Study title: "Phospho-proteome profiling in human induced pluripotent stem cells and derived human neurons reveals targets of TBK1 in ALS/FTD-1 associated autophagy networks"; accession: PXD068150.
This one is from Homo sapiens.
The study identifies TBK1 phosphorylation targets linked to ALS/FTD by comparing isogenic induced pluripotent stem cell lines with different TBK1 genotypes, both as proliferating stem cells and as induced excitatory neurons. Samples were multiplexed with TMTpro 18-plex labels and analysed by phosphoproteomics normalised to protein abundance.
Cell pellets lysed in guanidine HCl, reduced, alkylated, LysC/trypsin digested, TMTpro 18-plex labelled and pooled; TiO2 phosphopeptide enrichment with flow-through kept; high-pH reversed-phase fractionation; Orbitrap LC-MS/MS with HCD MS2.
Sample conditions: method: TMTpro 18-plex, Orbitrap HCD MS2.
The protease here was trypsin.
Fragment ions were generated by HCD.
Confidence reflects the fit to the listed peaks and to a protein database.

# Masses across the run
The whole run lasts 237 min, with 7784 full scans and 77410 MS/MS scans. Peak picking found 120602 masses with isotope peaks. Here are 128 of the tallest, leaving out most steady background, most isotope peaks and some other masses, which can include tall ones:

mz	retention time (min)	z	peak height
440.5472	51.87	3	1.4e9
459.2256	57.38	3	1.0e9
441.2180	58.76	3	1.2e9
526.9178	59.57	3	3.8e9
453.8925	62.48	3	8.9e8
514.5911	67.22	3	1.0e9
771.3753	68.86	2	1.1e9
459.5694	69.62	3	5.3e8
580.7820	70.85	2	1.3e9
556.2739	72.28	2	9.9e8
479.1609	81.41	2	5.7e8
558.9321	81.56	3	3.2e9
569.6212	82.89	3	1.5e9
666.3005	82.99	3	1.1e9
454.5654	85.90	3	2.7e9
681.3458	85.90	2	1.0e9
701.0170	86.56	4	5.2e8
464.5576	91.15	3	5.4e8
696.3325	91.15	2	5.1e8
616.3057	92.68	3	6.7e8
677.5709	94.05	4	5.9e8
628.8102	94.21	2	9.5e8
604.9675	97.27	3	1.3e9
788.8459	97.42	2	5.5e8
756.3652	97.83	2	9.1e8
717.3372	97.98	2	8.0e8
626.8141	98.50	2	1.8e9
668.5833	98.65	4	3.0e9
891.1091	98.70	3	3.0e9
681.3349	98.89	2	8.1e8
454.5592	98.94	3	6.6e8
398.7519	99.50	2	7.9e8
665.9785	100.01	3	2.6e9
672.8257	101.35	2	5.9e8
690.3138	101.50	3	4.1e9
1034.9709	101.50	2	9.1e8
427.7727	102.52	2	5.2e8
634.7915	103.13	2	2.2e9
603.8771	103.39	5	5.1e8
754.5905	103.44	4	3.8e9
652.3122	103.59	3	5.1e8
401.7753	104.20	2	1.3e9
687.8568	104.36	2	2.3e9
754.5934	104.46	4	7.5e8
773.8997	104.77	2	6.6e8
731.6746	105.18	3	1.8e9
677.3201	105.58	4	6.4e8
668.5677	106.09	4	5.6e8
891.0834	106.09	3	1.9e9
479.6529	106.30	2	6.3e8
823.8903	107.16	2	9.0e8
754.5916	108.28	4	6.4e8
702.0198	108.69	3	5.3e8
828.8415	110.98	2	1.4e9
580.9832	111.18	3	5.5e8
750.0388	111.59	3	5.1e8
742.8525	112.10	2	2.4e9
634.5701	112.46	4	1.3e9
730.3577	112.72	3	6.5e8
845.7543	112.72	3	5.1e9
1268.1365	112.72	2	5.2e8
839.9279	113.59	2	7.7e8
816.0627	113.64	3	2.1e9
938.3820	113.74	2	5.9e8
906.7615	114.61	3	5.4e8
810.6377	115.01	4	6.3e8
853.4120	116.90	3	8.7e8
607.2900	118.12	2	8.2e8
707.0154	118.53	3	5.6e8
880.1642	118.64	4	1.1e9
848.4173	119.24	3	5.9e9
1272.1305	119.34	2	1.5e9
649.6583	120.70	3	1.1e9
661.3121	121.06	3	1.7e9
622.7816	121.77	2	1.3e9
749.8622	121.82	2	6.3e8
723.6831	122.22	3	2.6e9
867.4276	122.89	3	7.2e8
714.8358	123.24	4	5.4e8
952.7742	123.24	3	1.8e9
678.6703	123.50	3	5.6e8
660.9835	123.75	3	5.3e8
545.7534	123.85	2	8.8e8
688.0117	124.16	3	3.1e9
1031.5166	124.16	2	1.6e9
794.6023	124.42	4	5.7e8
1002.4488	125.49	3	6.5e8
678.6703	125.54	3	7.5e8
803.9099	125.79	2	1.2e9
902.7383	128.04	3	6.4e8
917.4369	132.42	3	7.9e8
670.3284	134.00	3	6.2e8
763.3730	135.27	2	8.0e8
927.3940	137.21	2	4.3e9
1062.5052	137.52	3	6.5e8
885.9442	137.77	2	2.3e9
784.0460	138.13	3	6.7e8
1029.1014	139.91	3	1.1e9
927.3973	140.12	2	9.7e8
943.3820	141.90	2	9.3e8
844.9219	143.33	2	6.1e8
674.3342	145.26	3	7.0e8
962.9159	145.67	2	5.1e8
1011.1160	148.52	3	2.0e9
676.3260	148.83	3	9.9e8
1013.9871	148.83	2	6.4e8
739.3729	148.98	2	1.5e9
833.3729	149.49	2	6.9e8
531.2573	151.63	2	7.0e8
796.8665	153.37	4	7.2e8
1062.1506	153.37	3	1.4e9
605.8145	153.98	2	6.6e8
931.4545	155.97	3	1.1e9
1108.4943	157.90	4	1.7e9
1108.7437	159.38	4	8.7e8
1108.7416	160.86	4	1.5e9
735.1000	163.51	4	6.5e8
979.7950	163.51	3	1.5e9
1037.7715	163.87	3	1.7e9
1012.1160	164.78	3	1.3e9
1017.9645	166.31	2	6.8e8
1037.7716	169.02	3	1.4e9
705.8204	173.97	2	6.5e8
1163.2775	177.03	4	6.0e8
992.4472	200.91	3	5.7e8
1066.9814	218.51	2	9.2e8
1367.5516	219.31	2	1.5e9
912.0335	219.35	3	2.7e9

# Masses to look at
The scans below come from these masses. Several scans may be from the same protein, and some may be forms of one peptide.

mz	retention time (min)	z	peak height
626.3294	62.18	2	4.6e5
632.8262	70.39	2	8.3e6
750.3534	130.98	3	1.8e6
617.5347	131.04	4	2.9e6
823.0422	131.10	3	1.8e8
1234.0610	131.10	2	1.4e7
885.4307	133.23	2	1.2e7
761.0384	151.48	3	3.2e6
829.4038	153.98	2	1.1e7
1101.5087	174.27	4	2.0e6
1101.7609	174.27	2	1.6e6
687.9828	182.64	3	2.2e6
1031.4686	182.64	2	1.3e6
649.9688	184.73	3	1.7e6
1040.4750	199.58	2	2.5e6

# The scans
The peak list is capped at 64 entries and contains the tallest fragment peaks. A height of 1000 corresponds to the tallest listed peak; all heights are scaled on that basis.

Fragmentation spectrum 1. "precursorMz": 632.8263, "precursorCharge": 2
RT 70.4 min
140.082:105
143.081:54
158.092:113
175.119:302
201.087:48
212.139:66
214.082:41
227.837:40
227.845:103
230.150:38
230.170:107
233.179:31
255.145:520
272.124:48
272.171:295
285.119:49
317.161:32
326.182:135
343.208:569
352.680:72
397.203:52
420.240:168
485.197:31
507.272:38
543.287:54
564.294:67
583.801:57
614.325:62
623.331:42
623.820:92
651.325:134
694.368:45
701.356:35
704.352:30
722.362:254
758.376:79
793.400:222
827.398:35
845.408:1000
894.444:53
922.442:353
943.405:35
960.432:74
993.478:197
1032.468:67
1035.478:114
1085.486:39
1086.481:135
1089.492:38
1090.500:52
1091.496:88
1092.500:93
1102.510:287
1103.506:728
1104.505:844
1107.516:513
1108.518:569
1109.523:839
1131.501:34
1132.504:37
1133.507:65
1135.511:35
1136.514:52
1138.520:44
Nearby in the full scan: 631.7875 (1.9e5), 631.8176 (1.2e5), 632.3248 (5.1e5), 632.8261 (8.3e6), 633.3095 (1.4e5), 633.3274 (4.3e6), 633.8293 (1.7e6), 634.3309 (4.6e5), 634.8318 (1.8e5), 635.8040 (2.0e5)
Sequence: (+304.21)-DSGSAAEAPR
How sure: 0.99
Could also be: nothing close
Fragment assignments:
int(AA): 143.08
y1-NH3: 158.09
y1: 175.12
int(AE): 201.09
y2-NH3: 255.15
int(AAE): 272.12
y2: 272.17
y3-NH3: 326.18
y3: 343.21
b1: 420.24
b2: 507.27
y5: 543.29
b3: 564.29
y6: 614.33
a4: 623.33
p-H2O++: 623.82
b4: 651.33
a5: 694.37
y7: 701.36
b5-H2O: 704.35
b5: 722.36
y8: 758.38
b6: 793.40
y9-H2O: 827.40
y9: 845.41
a7: 894.44
b7: 922.44
b8: 993.48

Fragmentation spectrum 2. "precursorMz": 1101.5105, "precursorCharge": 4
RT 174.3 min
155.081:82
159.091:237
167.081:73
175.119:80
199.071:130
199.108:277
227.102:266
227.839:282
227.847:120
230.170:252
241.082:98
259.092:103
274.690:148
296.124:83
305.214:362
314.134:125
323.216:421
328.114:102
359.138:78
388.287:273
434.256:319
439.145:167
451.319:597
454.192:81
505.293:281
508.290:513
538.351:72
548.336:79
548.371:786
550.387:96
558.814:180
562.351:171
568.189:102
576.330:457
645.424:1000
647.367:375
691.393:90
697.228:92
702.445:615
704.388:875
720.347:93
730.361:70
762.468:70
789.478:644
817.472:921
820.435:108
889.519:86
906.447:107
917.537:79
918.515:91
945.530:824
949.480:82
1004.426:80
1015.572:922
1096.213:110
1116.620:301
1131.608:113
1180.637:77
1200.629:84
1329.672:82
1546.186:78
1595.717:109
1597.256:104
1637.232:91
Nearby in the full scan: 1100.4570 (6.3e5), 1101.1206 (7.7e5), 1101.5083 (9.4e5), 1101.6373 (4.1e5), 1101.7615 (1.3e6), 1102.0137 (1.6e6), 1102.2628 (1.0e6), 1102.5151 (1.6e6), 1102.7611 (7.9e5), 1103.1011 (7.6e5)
Sequence: (+304.21)-EAAAGIQWS(+79.97)EEET(+79.97)EDEEEEK(+304.21)EVTPESGPPK(+304.21)
How sure: 0.95
Could also be: nothing close
Fragment assignments:
int(GP): 155.08
imm W: 159.09
int(TP): 199.11
int(PE): 227.10
int(EE-H2O): 241.08
int(EE): 259.09
y2++: 274.69
int(PES-H2O): 296.12
whole tag: 305.21
int(PES): 314.13
y3++: 323.22
b1: 434.26
y1: 451.32
b2: 505.29
y7++: 508.29
a3: 548.34
y2: 548.37
y8++: 558.81
int(EK(+304.21)): 562.35
b3: 576.33
y3: 645.42
b4: 647.37
int(EEK(+304.21)): 691.39
y4: 702.45
b5: 704.39
int(K(+304.21)EVT): 762.47
y5: 789.48
b6: 817.47
int(EEEK(+304.21)): 820.44
a7: 917.54
y6: 918.52
b7: 945.53
y7: 1015.57
y8: 1116.62
b8: 1131.61
b9-H3PO4: 1200.63
b10-H3PO4: 1329.67

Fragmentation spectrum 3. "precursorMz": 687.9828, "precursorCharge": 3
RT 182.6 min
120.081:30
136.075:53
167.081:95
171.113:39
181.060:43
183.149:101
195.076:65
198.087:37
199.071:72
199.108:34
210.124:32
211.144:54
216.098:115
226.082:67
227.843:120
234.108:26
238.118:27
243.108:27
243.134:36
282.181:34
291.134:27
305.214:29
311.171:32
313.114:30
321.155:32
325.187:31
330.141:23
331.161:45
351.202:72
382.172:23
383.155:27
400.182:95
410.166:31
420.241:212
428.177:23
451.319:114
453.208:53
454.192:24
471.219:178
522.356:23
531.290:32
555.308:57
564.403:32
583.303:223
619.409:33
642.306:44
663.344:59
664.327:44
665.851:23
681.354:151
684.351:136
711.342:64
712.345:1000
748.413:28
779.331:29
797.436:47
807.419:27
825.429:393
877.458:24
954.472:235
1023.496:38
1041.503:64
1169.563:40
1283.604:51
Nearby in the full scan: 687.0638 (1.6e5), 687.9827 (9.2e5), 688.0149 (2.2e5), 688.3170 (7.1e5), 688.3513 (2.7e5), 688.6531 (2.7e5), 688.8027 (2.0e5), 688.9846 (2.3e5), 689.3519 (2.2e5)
Sequence: (+304.21)-DYEIESQNPLAS(+79.97)PTN
How sure: 0.99
Could also be: nothing close
Fragment assignments:
imm Y: 136.08
int(PT-CO): 171.11
int(PL-CO): 183.15
int(PT): 199.11
int(PL): 211.14
y2-H2O: 216.10
y2: 234.11
int(QN): 243.11
int(EI): 243.13
int(PLA): 282.18
whole tag: 305.21
int(NPL): 325.19
int(SQN): 330.14
y3: 331.16
y4-H3PO4: 400.18
b1: 420.24
y5-H3PO4: 471.22
a2: 555.31
b2: 583.30
y7-H3PO4: 681.35
a3: 684.35
b3: 712.35
y7: 779.33
a4: 797.44
b4-H2O: 807.42
b4: 825.43
b5: 954.47
b6-H2O: 1023.50
b6: 1041.50
b7: 1169.56
b8: 1283.60

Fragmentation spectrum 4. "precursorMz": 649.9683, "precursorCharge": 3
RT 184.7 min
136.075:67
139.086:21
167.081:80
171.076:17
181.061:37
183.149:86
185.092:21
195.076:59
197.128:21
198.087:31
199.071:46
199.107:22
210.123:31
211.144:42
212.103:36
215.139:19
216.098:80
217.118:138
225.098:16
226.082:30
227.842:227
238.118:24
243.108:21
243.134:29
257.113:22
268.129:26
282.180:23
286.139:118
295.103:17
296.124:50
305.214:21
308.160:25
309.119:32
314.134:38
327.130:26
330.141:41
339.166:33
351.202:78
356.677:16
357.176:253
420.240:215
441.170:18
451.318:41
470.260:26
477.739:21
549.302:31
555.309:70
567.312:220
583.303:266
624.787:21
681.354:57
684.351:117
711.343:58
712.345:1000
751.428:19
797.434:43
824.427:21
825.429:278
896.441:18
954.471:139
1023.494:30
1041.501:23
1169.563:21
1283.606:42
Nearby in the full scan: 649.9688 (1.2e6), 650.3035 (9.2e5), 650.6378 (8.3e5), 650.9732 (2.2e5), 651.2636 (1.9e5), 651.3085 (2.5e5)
Compared with scan 3, the neutral mass is about 114.04 Da lighter. Shared peaks include that scan's b1, b2, b3, b4, b5, b6, b7 and b8. Shifted by that mass: scan 3's y3 to 217.12 (y2 here).
Sequence: (+304.21)-DYEIESQNPLAS(+79.97)PT
How sure: 0.99
Could also be: nothing close
Fragment assignments:
imm Y: 136.08
int(PL-CO): 183.15
int(SQ-H2O): 198.09
y2-H2O: 199.11
int(PL): 211.14
int(NP): 212.10
int(EI-CO): 215.14
int(SQ): 216.10
y2: 217.12
int(QN): 243.11
int(EI): 243.13
int(PLA): 282.18
y3-H3PO4: 286.14
whole tag: 305.21
int(SQN): 330.14
y4-H3PO4: 357.18
b1: 420.24
y5-H3PO4: 470.26
a2: 555.31
y6-H3PO4: 567.31
b2: 583.30
y7-H3PO4: 681.35
a3: 684.35
b3: 712.35
a4: 797.43
b4: 825.43
y9-H3PO4: 896.44
b5: 954.47
b6-H2O: 1023.49
b6: 1041.50
b7: 1169.56
b8: 1283.61

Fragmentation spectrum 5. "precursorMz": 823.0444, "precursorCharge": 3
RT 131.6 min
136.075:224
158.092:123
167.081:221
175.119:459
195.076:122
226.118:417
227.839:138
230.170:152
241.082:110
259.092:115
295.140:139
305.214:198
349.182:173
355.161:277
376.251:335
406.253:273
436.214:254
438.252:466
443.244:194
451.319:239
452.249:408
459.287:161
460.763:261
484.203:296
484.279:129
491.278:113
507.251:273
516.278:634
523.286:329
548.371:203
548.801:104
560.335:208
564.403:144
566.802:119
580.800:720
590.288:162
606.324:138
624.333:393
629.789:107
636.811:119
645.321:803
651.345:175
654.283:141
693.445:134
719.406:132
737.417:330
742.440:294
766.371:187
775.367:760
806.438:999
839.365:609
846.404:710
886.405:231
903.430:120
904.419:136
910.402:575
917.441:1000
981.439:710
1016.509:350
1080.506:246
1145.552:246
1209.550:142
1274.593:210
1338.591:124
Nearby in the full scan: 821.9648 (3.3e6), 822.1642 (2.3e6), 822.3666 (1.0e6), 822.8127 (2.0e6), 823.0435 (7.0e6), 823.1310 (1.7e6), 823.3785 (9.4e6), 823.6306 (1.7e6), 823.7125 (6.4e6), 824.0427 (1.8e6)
Sequence: (+304.21)-AM(+15.99)TLS(+79.97)PQEEVAAGQM(+15.99)ASSSR
How sure: 0.99
Could also be: nothing close
Fragment assignments:
y1-NH3: 158.09
y1: 175.12
whole tag: 305.21
y3: 349.18
int(PQE): 355.16
b1: 376.25
y4: 436.21
b2-CH4SO: 459.29
int(PQEE): 484.20
y5: 507.25
b2: 523.29
b3-CH4SO: 560.34
y6-CH4SO: 590.29
b3-H2O: 606.32
b3: 624.33
y6: 654.28
b4-H2O: 719.41
b4: 737.42
y8-CH4SO: 775.37
b5-H3PO4: 806.44
y8: 839.37
y9-CH4SO: 846.40
b5-H2O: 886.41
b5: 904.42
y9: 910.40
y10-CH4SO: 917.44
y10: 981.44
y11-CH4SO: 1016.51
y11: 1080.51
y12-CH4SO: 1145.55
y12: 1209.55
y13-CH4SO: 1274.59
y13: 1338.59

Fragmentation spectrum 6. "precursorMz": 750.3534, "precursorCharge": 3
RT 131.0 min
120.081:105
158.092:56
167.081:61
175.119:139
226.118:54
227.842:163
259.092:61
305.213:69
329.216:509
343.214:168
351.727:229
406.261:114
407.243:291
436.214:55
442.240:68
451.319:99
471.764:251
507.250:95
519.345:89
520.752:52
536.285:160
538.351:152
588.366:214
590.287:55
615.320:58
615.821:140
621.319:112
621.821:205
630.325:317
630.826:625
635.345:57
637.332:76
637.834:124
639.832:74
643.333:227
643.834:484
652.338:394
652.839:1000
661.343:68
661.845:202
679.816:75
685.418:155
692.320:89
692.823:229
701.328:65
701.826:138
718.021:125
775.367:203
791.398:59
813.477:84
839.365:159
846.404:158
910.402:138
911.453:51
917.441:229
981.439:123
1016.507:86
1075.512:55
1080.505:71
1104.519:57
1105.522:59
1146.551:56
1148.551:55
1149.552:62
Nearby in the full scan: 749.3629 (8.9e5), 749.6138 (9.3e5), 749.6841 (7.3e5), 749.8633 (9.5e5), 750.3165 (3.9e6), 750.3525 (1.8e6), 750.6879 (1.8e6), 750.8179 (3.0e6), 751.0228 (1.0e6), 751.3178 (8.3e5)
Relative to scan 5, this peptide measures about 218.07 Da lighter. Shared peaks include scan 5's y1, y4, y5, y8, y9, y10 and y11. Shifted by that mass: scan 5's b3 to 406.26 (b1 here), b4 to 519.35 (b2 here).
Sequence: (+304.21)-TLS(+79.97)PQEEVAAGQM(+15.99)ASSSR
How sure: 0.99
Could also be: nothing close
Fragment assignments:
y1-NH3: 158.09
y1: 175.12
whole tag: 305.21
b1: 406.26
y4: 436.21
y5: 507.25
b2: 519.35
b3-H3PO4: 588.37
y6-CH4SO: 590.29
b4-H3PO4: 685.42
y8-CH4SO: 775.37
b5-H3PO4: 813.48
y8: 839.37
y9-CH4SO: 846.40
y9: 910.40
b5: 911.45
y10-CH4SO: 917.44
y10: 981.44
y11-CH4SO: 1016.51
y11: 1080.51

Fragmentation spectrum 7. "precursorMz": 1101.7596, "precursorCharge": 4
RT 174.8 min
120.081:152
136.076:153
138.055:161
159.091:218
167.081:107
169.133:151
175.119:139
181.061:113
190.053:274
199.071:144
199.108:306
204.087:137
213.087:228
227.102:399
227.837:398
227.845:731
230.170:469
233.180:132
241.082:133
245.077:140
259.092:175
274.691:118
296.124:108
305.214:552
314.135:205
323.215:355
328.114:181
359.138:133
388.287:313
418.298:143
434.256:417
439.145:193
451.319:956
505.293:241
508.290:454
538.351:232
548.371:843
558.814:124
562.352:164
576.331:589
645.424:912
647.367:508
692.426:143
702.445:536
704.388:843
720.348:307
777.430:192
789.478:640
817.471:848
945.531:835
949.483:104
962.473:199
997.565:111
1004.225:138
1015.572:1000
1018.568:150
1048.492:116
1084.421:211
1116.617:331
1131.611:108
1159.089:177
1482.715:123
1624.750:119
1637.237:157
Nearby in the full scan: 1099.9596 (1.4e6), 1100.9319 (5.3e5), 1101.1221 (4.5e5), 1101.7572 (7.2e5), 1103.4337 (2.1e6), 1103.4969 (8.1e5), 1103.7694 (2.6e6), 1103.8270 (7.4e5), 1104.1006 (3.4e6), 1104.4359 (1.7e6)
Sequence: (+304.21)-EAAAGIQWS(+79.97)EEET(+79.97)EDEEEEK(+304.21)EVTPESGPPK(+304.21) isolated at M+1
How sure: 0.90
Could also be: (+304.21)-EAAAGIQWS(+79.97)EEETEDEEEEK(+304.21)EVT(+79.97)PESGPPK(+304.21) isolated at M+1 (prob. 0.05)
Fragment assignments for the leading candidate:
imm W: 159.09
int(TP): 199.11
int(PE): 227.10
int(EE-H2O): 241.08
int(ED): 245.08
int(EE): 259.09
y2++: 274.69
int(PES-H2O): 296.12
whole tag: 305.21
int(PES): 314.14
y3++: 323.22
b1: 434.26
y1: 451.32
b2: 505.29
y7++: 508.29
y2: 548.37
y8++: 558.81
int(EK(+304.21)): 562.35
b3: 576.33
y3: 645.42
b4: 647.37
y4: 702.45
b5: 704.39
y5: 789.48
b6: 817.47
b7: 945.53
y7-H2O: 997.57
y7: 1015.57
y8: 1116.62
b8: 1131.61

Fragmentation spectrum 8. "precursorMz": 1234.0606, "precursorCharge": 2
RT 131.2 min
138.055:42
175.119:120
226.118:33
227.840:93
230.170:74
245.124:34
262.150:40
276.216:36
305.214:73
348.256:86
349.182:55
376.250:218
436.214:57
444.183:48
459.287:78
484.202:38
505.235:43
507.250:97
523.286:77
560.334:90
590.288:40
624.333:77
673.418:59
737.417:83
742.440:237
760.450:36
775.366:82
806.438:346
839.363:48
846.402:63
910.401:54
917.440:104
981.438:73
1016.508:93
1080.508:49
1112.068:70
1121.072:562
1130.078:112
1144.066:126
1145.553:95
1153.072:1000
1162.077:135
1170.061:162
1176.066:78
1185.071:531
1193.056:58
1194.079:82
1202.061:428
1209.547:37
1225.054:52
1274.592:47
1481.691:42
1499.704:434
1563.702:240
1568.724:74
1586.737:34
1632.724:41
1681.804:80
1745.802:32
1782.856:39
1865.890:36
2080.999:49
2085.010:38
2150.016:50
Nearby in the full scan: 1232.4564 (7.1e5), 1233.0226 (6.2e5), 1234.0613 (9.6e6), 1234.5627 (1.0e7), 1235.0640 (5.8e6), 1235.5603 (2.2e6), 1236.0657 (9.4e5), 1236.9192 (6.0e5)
Same neutral mass as scan 5, in a different charge state and at about the same time. Recurring here: that scan's y3, y4, y5, y8, y9, y10, y11 and y12.
Sequence: (+304.21)-AM(+15.99)TLS(+79.97)PQEEVAAGQM(+15.99)ASSSR
How sure: 0.99
Could also be: nothing close
Fragment assignments:
y1: 175.12
y2-NH3: 245.12
y2: 262.15
whole tag: 305.21
a1: 348.26
y3: 349.18
b1: 376.25
y4: 436.21
b2-CH4SO: 459.29
int(PQEE): 484.20
y5: 507.25
b2: 523.29
b3-CH4SO: 560.33
y6-CH4SO: 590.29
b3: 624.33
b4-CH4SO: 673.42
b4: 737.42
y8-CH4SO: 775.37
b5-H3PO4: 806.44
y8: 839.36
y9-CH4SO: 846.40
y9: 910.40
y10-CH4SO: 917.44
y10: 981.44
y11-CH4SO: 1016.51
y11: 1080.51
y12-CH4SO: 1145.55
p-H3PO4++: 1185.07
p-CH4SO++: 1202.06
y12: 1209.55
p-H2O++: 1225.05
y13-CH4SO: 1274.59
y15-CH4SO: 1499.70
y15: 1563.70
y16-H3PO4: 1632.72
y17-H3PO4: 1745.80

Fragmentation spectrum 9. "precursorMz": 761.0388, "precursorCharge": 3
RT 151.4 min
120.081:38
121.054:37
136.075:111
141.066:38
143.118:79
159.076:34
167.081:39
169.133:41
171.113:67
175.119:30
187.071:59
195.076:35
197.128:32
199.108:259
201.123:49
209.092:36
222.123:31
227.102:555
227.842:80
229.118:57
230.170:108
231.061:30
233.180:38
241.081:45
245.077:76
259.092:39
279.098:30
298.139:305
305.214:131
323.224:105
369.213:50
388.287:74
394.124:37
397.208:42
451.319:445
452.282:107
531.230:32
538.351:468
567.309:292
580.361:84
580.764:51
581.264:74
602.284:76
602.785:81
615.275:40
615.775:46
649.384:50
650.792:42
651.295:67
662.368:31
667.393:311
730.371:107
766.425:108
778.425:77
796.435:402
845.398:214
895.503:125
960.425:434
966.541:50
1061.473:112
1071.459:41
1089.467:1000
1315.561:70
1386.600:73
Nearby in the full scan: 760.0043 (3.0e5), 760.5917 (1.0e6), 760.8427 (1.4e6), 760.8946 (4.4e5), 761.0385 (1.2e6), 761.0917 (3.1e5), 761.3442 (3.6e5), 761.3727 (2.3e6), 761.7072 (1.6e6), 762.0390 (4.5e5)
Sequence: (+304.21)-FDYDDEPEAVEESK(+304.21)
How sure: 0.99
Could also be: nothing close
Fragment assignments:
imm F: 120.08
imm Y: 136.08
int(AV-CO): 143.12
int(AV): 171.11
int(EP-CO): 199.11
int(VE-CO): 201.12
int(EP-H2O): 209.09
int(EP): 227.10
int(VE): 229.12
int(DD): 231.06
int(EE-H2O): 241.08
int(DE): 245.08
int(EE): 259.09
int(DY): 279.10
int(PEA): 298.14
whole tag: 305.21
int(DYD): 394.12
int(PEAV): 397.21
y1: 451.32
b1: 452.28
y2: 538.35
b2: 567.31
y3-H2O: 649.38
y3: 667.39
b3: 730.37
y4-H2O: 778.43
y4: 796.44
b4: 845.40
y5: 895.50
b5: 960.43
y6: 966.54
a6: 1061.47
b6-H2O: 1071.46
b6: 1089.47
b8: 1315.56
b9: 1386.60

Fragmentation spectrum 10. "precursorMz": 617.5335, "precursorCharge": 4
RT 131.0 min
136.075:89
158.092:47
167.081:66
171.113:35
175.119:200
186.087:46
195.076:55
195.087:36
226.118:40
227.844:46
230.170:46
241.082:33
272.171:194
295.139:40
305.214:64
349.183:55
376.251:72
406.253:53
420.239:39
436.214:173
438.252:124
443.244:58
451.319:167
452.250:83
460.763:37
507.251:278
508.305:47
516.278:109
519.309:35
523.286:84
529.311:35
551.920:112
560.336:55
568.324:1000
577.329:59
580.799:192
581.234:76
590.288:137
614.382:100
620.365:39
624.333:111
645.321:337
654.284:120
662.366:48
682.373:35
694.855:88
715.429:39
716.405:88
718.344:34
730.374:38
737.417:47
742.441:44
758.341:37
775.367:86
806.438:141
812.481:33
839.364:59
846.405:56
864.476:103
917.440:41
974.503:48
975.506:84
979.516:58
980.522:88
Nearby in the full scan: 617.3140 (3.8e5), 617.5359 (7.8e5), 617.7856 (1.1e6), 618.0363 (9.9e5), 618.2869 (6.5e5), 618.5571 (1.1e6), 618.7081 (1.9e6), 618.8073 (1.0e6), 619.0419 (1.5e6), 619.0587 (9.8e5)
The same neutral mass as scan 8, in a different charge state and at about the same time. The peaks in common include that scan's b2, b3, b4, y1, y3, y4, y5 and y8.
Sequence: (+304.21)-AM(+15.99)TLS(+79.97)PQEEVAAGQM(+15.99)ASSSR
How sure: 0.99
Could also be: nothing close
Fragment assignments:
y1-NH3: 158.09
y1: 175.12
whole tag: 305.21
y3: 349.18
b1: 376.25
y4: 436.21
y5: 507.25
b2: 523.29
b3-CH4SO: 560.34
y6-CH4SO: 590.29
b3: 624.33
y6: 654.28
y7-CH4SO: 718.34
b4: 737.42
y8-CH4SO: 775.37
b5-H3PO4: 806.44
y8: 839.36
y9-CH4SO: 846.41
y10-CH4SO: 917.44

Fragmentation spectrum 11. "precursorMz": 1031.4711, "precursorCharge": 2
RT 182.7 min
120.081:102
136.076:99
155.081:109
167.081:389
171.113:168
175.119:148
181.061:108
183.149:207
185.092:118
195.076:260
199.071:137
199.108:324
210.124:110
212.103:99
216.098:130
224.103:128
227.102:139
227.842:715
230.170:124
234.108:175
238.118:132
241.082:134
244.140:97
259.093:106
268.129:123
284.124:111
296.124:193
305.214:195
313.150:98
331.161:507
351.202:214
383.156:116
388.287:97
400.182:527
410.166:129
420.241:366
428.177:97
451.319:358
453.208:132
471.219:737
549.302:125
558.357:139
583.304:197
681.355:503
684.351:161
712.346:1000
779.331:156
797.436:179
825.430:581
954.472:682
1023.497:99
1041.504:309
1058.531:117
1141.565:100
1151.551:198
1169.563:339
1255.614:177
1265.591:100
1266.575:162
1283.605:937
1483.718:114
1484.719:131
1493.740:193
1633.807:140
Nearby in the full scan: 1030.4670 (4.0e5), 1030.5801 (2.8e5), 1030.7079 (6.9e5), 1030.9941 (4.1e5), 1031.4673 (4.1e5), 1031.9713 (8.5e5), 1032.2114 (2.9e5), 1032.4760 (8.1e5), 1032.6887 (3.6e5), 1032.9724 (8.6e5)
Same neutral mass as scan 3, at another charge and at about the same time. The peaks in common include scan 3's b4, b5, b6, b7, b8, y2, y3 and y7.
Sequence: (+304.21)-DYEIESQNPLAS(+79.97)PTN
How sure: 0.99
Could also be: nothing close
Fragment assignments:
imm Y: 136.08
int(PT-CO): 171.11
int(PT): 199.11
int(NP): 212.10
y2-H2O: 216.10
y2: 234.11
whole tag: 305.21
y3-H2O: 313.15
y3: 331.16
y4-H3PO4: 400.18
b1: 420.24
y5-H3PO4: 471.22
b2: 583.30
y7-H3PO4: 681.36
a3: 684.35
b3: 712.35
y7: 779.33
a4: 797.44
b4: 825.43
b5: 954.47
b6-H2O: 1023.50
b6: 1041.50
a7: 1141.57
b7-H2O: 1151.55
b7: 1169.56
a8: 1255.61
b8-H2O: 1265.59
b8-NH3: 1266.58
b8: 1283.61
b10: 1493.74
b12-H3PO4: 1633.81

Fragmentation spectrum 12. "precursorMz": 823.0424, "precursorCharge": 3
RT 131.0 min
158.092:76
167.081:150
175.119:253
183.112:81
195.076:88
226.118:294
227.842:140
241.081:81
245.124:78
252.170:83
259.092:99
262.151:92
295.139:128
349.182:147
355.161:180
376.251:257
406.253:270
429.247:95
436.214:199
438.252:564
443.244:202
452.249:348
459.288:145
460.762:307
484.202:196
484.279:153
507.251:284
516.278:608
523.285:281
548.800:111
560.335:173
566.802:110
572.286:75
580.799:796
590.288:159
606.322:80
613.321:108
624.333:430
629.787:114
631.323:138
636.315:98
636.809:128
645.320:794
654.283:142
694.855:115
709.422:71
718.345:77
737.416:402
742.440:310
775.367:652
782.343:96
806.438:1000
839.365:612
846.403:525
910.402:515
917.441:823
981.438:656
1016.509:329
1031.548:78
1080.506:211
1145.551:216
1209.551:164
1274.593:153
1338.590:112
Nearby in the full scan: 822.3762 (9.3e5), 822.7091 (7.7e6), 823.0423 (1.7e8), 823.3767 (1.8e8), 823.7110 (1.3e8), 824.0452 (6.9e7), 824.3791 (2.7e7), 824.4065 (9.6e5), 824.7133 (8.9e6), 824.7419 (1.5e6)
Same neutral mass as scan 10, in a different charge state and at about the same time. Shared peaks include that scan's b3, b4, y1, y3, y4, y5, y6 and y8.
Sequence: (+304.21)-AM(+15.99)TLS(+79.97)PQEEVAAGQM(+15.99)ASSSR
How sure: 0.99
Could also be: nothing close
Fragment assignments:
y1-NH3: 158.09
y1: 175.12
y2-NH3: 245.12
y2: 262.15
y3: 349.18
int(PQE): 355.16
b1: 376.25
y4: 436.21
b2-CH4SO: 459.29
int(PQEE): 484.20
y5: 507.25
b2: 523.29
b3-CH4SO: 560.34
y6-CH4SO: 590.29
b3-H2O: 606.32
b3: 624.33
y6: 654.28
a4: 709.42
y7-CH4SO: 718.35
b4: 737.42
y8-CH4SO: 775.37
y7: 782.34
b5-H3PO4: 806.44
y8: 839.37
y9-CH4SO: 846.40
y9: 910.40
y10-CH4SO: 917.44
y10: 981.44
y11-CH4SO: 1016.51
b7-H3PO4: 1031.55
y11: 1080.51
y12-CH4SO: 1145.55
y12: 1209.55
y13-CH4SO: 1274.59
y13: 1338.59

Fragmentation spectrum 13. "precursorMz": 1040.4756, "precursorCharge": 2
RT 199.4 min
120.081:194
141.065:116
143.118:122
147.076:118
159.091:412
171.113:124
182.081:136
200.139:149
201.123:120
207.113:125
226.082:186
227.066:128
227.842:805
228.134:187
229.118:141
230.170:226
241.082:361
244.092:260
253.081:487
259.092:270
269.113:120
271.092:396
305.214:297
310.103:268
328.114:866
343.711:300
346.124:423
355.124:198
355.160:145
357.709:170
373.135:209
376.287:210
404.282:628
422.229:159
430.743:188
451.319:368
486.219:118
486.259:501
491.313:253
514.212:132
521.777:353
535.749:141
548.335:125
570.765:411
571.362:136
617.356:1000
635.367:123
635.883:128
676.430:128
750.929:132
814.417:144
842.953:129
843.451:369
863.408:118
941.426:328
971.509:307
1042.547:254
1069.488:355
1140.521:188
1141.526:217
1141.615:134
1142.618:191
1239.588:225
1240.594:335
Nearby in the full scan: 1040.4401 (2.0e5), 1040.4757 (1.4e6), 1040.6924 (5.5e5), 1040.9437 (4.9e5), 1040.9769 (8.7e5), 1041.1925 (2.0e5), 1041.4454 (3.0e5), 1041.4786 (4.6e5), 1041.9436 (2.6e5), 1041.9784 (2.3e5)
Sequence: (+304.21)-VSGS(+79.97)PEQAVEENLSSY
How sure: 0.99
Could also be: nothing close
Fragment assignments:
y1: 182.08
y2: 269.11
whole tag: 305.21
int(EEN-H2O): 355.12
int(PEQ): 355.16
int(EEN): 373.14
a1: 376.29
b1: 404.28
int(EENL): 486.22
b2: 491.31
b3: 548.34
b4-H3PO4: 617.36
b6-H3PO4: 843.45
b6: 941.43
b7-H3PO4: 971.51
b8-H3PO4: 1042.55
b7: 1069.49
b8: 1140.52
b8 13C: 1141.53
b9-H3PO4: 1141.62
b9: 1239.59
b9 13C: 1240.59

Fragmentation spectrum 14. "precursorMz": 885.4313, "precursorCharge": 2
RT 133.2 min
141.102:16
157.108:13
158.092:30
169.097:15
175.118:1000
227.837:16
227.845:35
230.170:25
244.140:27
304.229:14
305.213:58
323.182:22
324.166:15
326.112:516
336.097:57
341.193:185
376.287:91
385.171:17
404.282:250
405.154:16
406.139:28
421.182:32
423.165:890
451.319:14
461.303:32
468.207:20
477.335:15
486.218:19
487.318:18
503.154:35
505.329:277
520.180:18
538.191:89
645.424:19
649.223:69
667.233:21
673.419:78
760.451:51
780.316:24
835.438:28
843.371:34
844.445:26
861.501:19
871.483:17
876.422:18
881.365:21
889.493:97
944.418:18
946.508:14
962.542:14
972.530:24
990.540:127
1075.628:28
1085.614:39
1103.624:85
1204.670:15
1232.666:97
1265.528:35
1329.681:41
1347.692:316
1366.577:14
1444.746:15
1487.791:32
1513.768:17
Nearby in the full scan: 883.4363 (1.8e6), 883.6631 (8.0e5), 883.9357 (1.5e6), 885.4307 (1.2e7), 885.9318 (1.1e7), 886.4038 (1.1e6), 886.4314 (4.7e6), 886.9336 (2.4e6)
Sequence: (+304.21)-VTPASETLEDPC(+47.98)R
How sure: 0.90
Could also be: nothing close
Fragment assignments:
int(PA-CO): 141.10
y1-H2O: 157.11
y1-NH3: 158.09
int(PA): 169.10
y1: 175.12
whole tag: 305.21
y2: 326.11
a1: 376.29
int(PASE): 385.17
b1: 404.28
y3-H2O: 405.15
y3-NH3: 406.14
y3: 423.17
a2: 477.34
int(PASET): 486.22
b2-H2O: 487.32
b2: 505.33
y4-H2O: 520.18
y4: 538.19
a4: 645.42
y5-H2O: 649.22
y5: 667.23
b4: 673.42
b5: 760.45
y6: 780.32
a6: 861.50
b6-H2O: 871.48
p-H2O++: 876.42
y7: 881.37
b6: 889.49
a7: 962.54
b7-H2O: 972.53
b7: 990.54
a8: 1075.63
b8-H2O: 1085.61
b8: 1103.62
a9: 1204.67
b9: 1232.67
y11: 1265.53
b10-H2O: 1329.68
b10: 1347.69
y12: 1366.58
b11: 1444.75

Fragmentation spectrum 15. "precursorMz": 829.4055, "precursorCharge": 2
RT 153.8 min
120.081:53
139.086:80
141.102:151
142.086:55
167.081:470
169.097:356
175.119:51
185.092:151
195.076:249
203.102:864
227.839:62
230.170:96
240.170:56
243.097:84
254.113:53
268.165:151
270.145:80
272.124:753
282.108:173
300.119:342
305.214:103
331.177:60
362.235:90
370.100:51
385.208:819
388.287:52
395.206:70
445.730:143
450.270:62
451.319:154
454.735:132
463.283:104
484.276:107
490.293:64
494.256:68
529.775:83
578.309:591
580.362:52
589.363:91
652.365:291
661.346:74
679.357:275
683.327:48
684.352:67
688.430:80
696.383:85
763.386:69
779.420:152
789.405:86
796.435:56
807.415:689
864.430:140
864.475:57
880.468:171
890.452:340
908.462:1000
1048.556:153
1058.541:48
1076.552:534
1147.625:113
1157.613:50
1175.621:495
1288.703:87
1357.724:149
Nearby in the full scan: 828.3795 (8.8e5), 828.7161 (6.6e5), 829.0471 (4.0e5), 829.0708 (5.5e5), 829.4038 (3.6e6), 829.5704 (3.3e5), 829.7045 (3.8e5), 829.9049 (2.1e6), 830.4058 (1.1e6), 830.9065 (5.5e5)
Sequence: (+304.21)-GTDTQTPAVLS(+79.97)PS
How sure: 0.99
Could also be: nothing close
Fragment assignments:
int(PA-CO): 141.10
int(PA): 169.10
y2-H2O: 185.09
y2: 203.10
int(PAV): 268.17
int(TPA): 270.15
y3-H3PO4: 272.12
whole tag: 305.21
b1: 362.24
y3: 370.10
y4-H3PO4: 385.21
b2: 463.28
y5-H3PO4: 484.28
b3: 578.31
y7-H3PO4: 652.37
b4-H2O: 661.35
b4: 679.36
a5: 779.42
b5-H2O: 789.41
b5: 807.42
a6: 880.47
b6-H2O: 890.45
b6: 908.46
a8: 1048.56
b8-H2O: 1058.54
b8: 1076.55
a9: 1147.63
b9-H2O: 1157.61
b9: 1175.62
b10: 1288.70
b11-H3PO4: 1357.72

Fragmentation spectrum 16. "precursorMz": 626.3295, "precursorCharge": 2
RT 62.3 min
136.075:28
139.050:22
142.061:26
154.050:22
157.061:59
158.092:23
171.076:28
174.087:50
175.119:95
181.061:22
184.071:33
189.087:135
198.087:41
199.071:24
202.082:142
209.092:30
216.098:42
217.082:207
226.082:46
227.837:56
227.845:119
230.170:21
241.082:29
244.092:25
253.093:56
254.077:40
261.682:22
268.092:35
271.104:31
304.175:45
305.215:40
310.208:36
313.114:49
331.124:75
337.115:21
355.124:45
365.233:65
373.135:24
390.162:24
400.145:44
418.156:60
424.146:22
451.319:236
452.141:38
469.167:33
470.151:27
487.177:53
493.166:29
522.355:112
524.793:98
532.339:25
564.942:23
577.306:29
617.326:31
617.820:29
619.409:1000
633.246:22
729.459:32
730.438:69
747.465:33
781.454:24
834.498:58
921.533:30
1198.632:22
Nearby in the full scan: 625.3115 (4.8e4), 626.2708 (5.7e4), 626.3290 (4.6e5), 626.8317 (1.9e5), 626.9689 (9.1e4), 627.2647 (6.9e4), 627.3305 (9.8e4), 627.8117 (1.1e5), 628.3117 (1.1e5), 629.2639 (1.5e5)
Sequence: SENSSQPAK(+304.21)
How sure: 0.99
Could also be: nothing close
Fragment assignments:
int(NS-CO): 174.09
int(NS-H2O): 184.07
a2: 189.09
int(SQ-H2O): 198.09
b2-H2O: 199.07
int(NS): 202.08
int(SQ): 216.10
b2: 217.08
int(EN-H2O): 226.08
int(EN): 244.09
whole tag: 305.22
b3-H2O: 313.11
b3: 331.12
a4: 390.16
b4-H2O: 400.15
b4: 418.16
y1: 451.32
b5-H2O: 487.18
y2: 522.36
p-H2O++: 617.33
p-NH3++: 617.82
y3: 619.41
b6: 633.25
y4-H2O: 729.46
y4-NH3: 730.44
y4: 747.47
y5: 834.50
y6: 921.53

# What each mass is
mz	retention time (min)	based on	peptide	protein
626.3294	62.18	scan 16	SENSSQPAK(+304.21)	NOP2
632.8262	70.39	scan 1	(+304.21)-DSGSAAEAPR	SCAF4
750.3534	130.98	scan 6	(+304.21)-TLS(+79.97)PQEEVAAGQM(+15.99)ASSSR	TACC3
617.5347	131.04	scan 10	(+304.21)-AM(+15.99)TLS(+79.97)PQEEVAAGQM(+15.99)ASSSR	TACC3
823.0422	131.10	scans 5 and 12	(+304.21)-AM(+15.99)TLS(+79.97)PQEEVAAGQM(+15.99)ASSSR	TACC3
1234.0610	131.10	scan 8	(+304.21)-AM(+15.99)TLS(+79.97)PQEEVAAGQM(+15.99)ASSSR	TACC3
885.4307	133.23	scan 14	(+304.21)-VTPASETLEDPC(+47.98)R	TACC3
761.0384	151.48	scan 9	(+304.21)-FDYDDEPEAVEESK(+304.21)	SCAF4
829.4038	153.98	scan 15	(+304.21)-GTDTQTPAVLS(+79.97)PS	NOP2
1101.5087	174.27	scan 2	(+304.21)-EAAAGIQWS(+79.97)EEET(+79.97)EDEEEEK(+304.21)EVTPESGPPK(+304.21)	NOP2
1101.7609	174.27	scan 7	(+304.21)-EAAAGIQWS(+79.97)EEET(+79.97)EDEEEEK(+304.21)EVTPESGPPK(+304.21) isolated at M+1 (site uncertain)	NOP2
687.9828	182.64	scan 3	(+304.21)-DYEIESQNPLAS(+79.97)PTN	NUFIP2
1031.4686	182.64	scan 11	(+304.21)-DYEIESQNPLAS(+79.97)PTN	NUFIP2
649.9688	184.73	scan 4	(+304.21)-DYEIESQNPLAS(+79.97)PT	NUFIP2
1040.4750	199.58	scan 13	(+304.21)-VSGS(+79.97)PEQAVEENLSSY	TACC3

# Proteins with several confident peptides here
- Scans 1 and 9: 2 peptides of SR-related and CTD-associated factor 4 (SCAF4, O95104). These scans cover residues 265-278 and 1138-1147 of its 1147 residues.
- Scans 2, 7, 15 and 16: 3 peptides of 28S rRNA (cytosine(4447)-C(5))-methyltransferase (NOP2, P46087). These scans cover residues 173-202, 616-624 and 722-734 of its 812 residues.
- Scans 3, 4 and 11: 2 peptides of FMR1-interacting protein NUFIP2 (NUFIP2, Q7Z417). These scans cover residues 618-632 of its 695 residues.
- Scans 5, 6, 8, 10, 12, 13 and 14: 4 peptides of Transforming acidic coiled-coil-containing protein 3 (TACC3, Q9Y6A5). These scans cover residues 174-189, 195-207 and 313-332 of its 838 residues.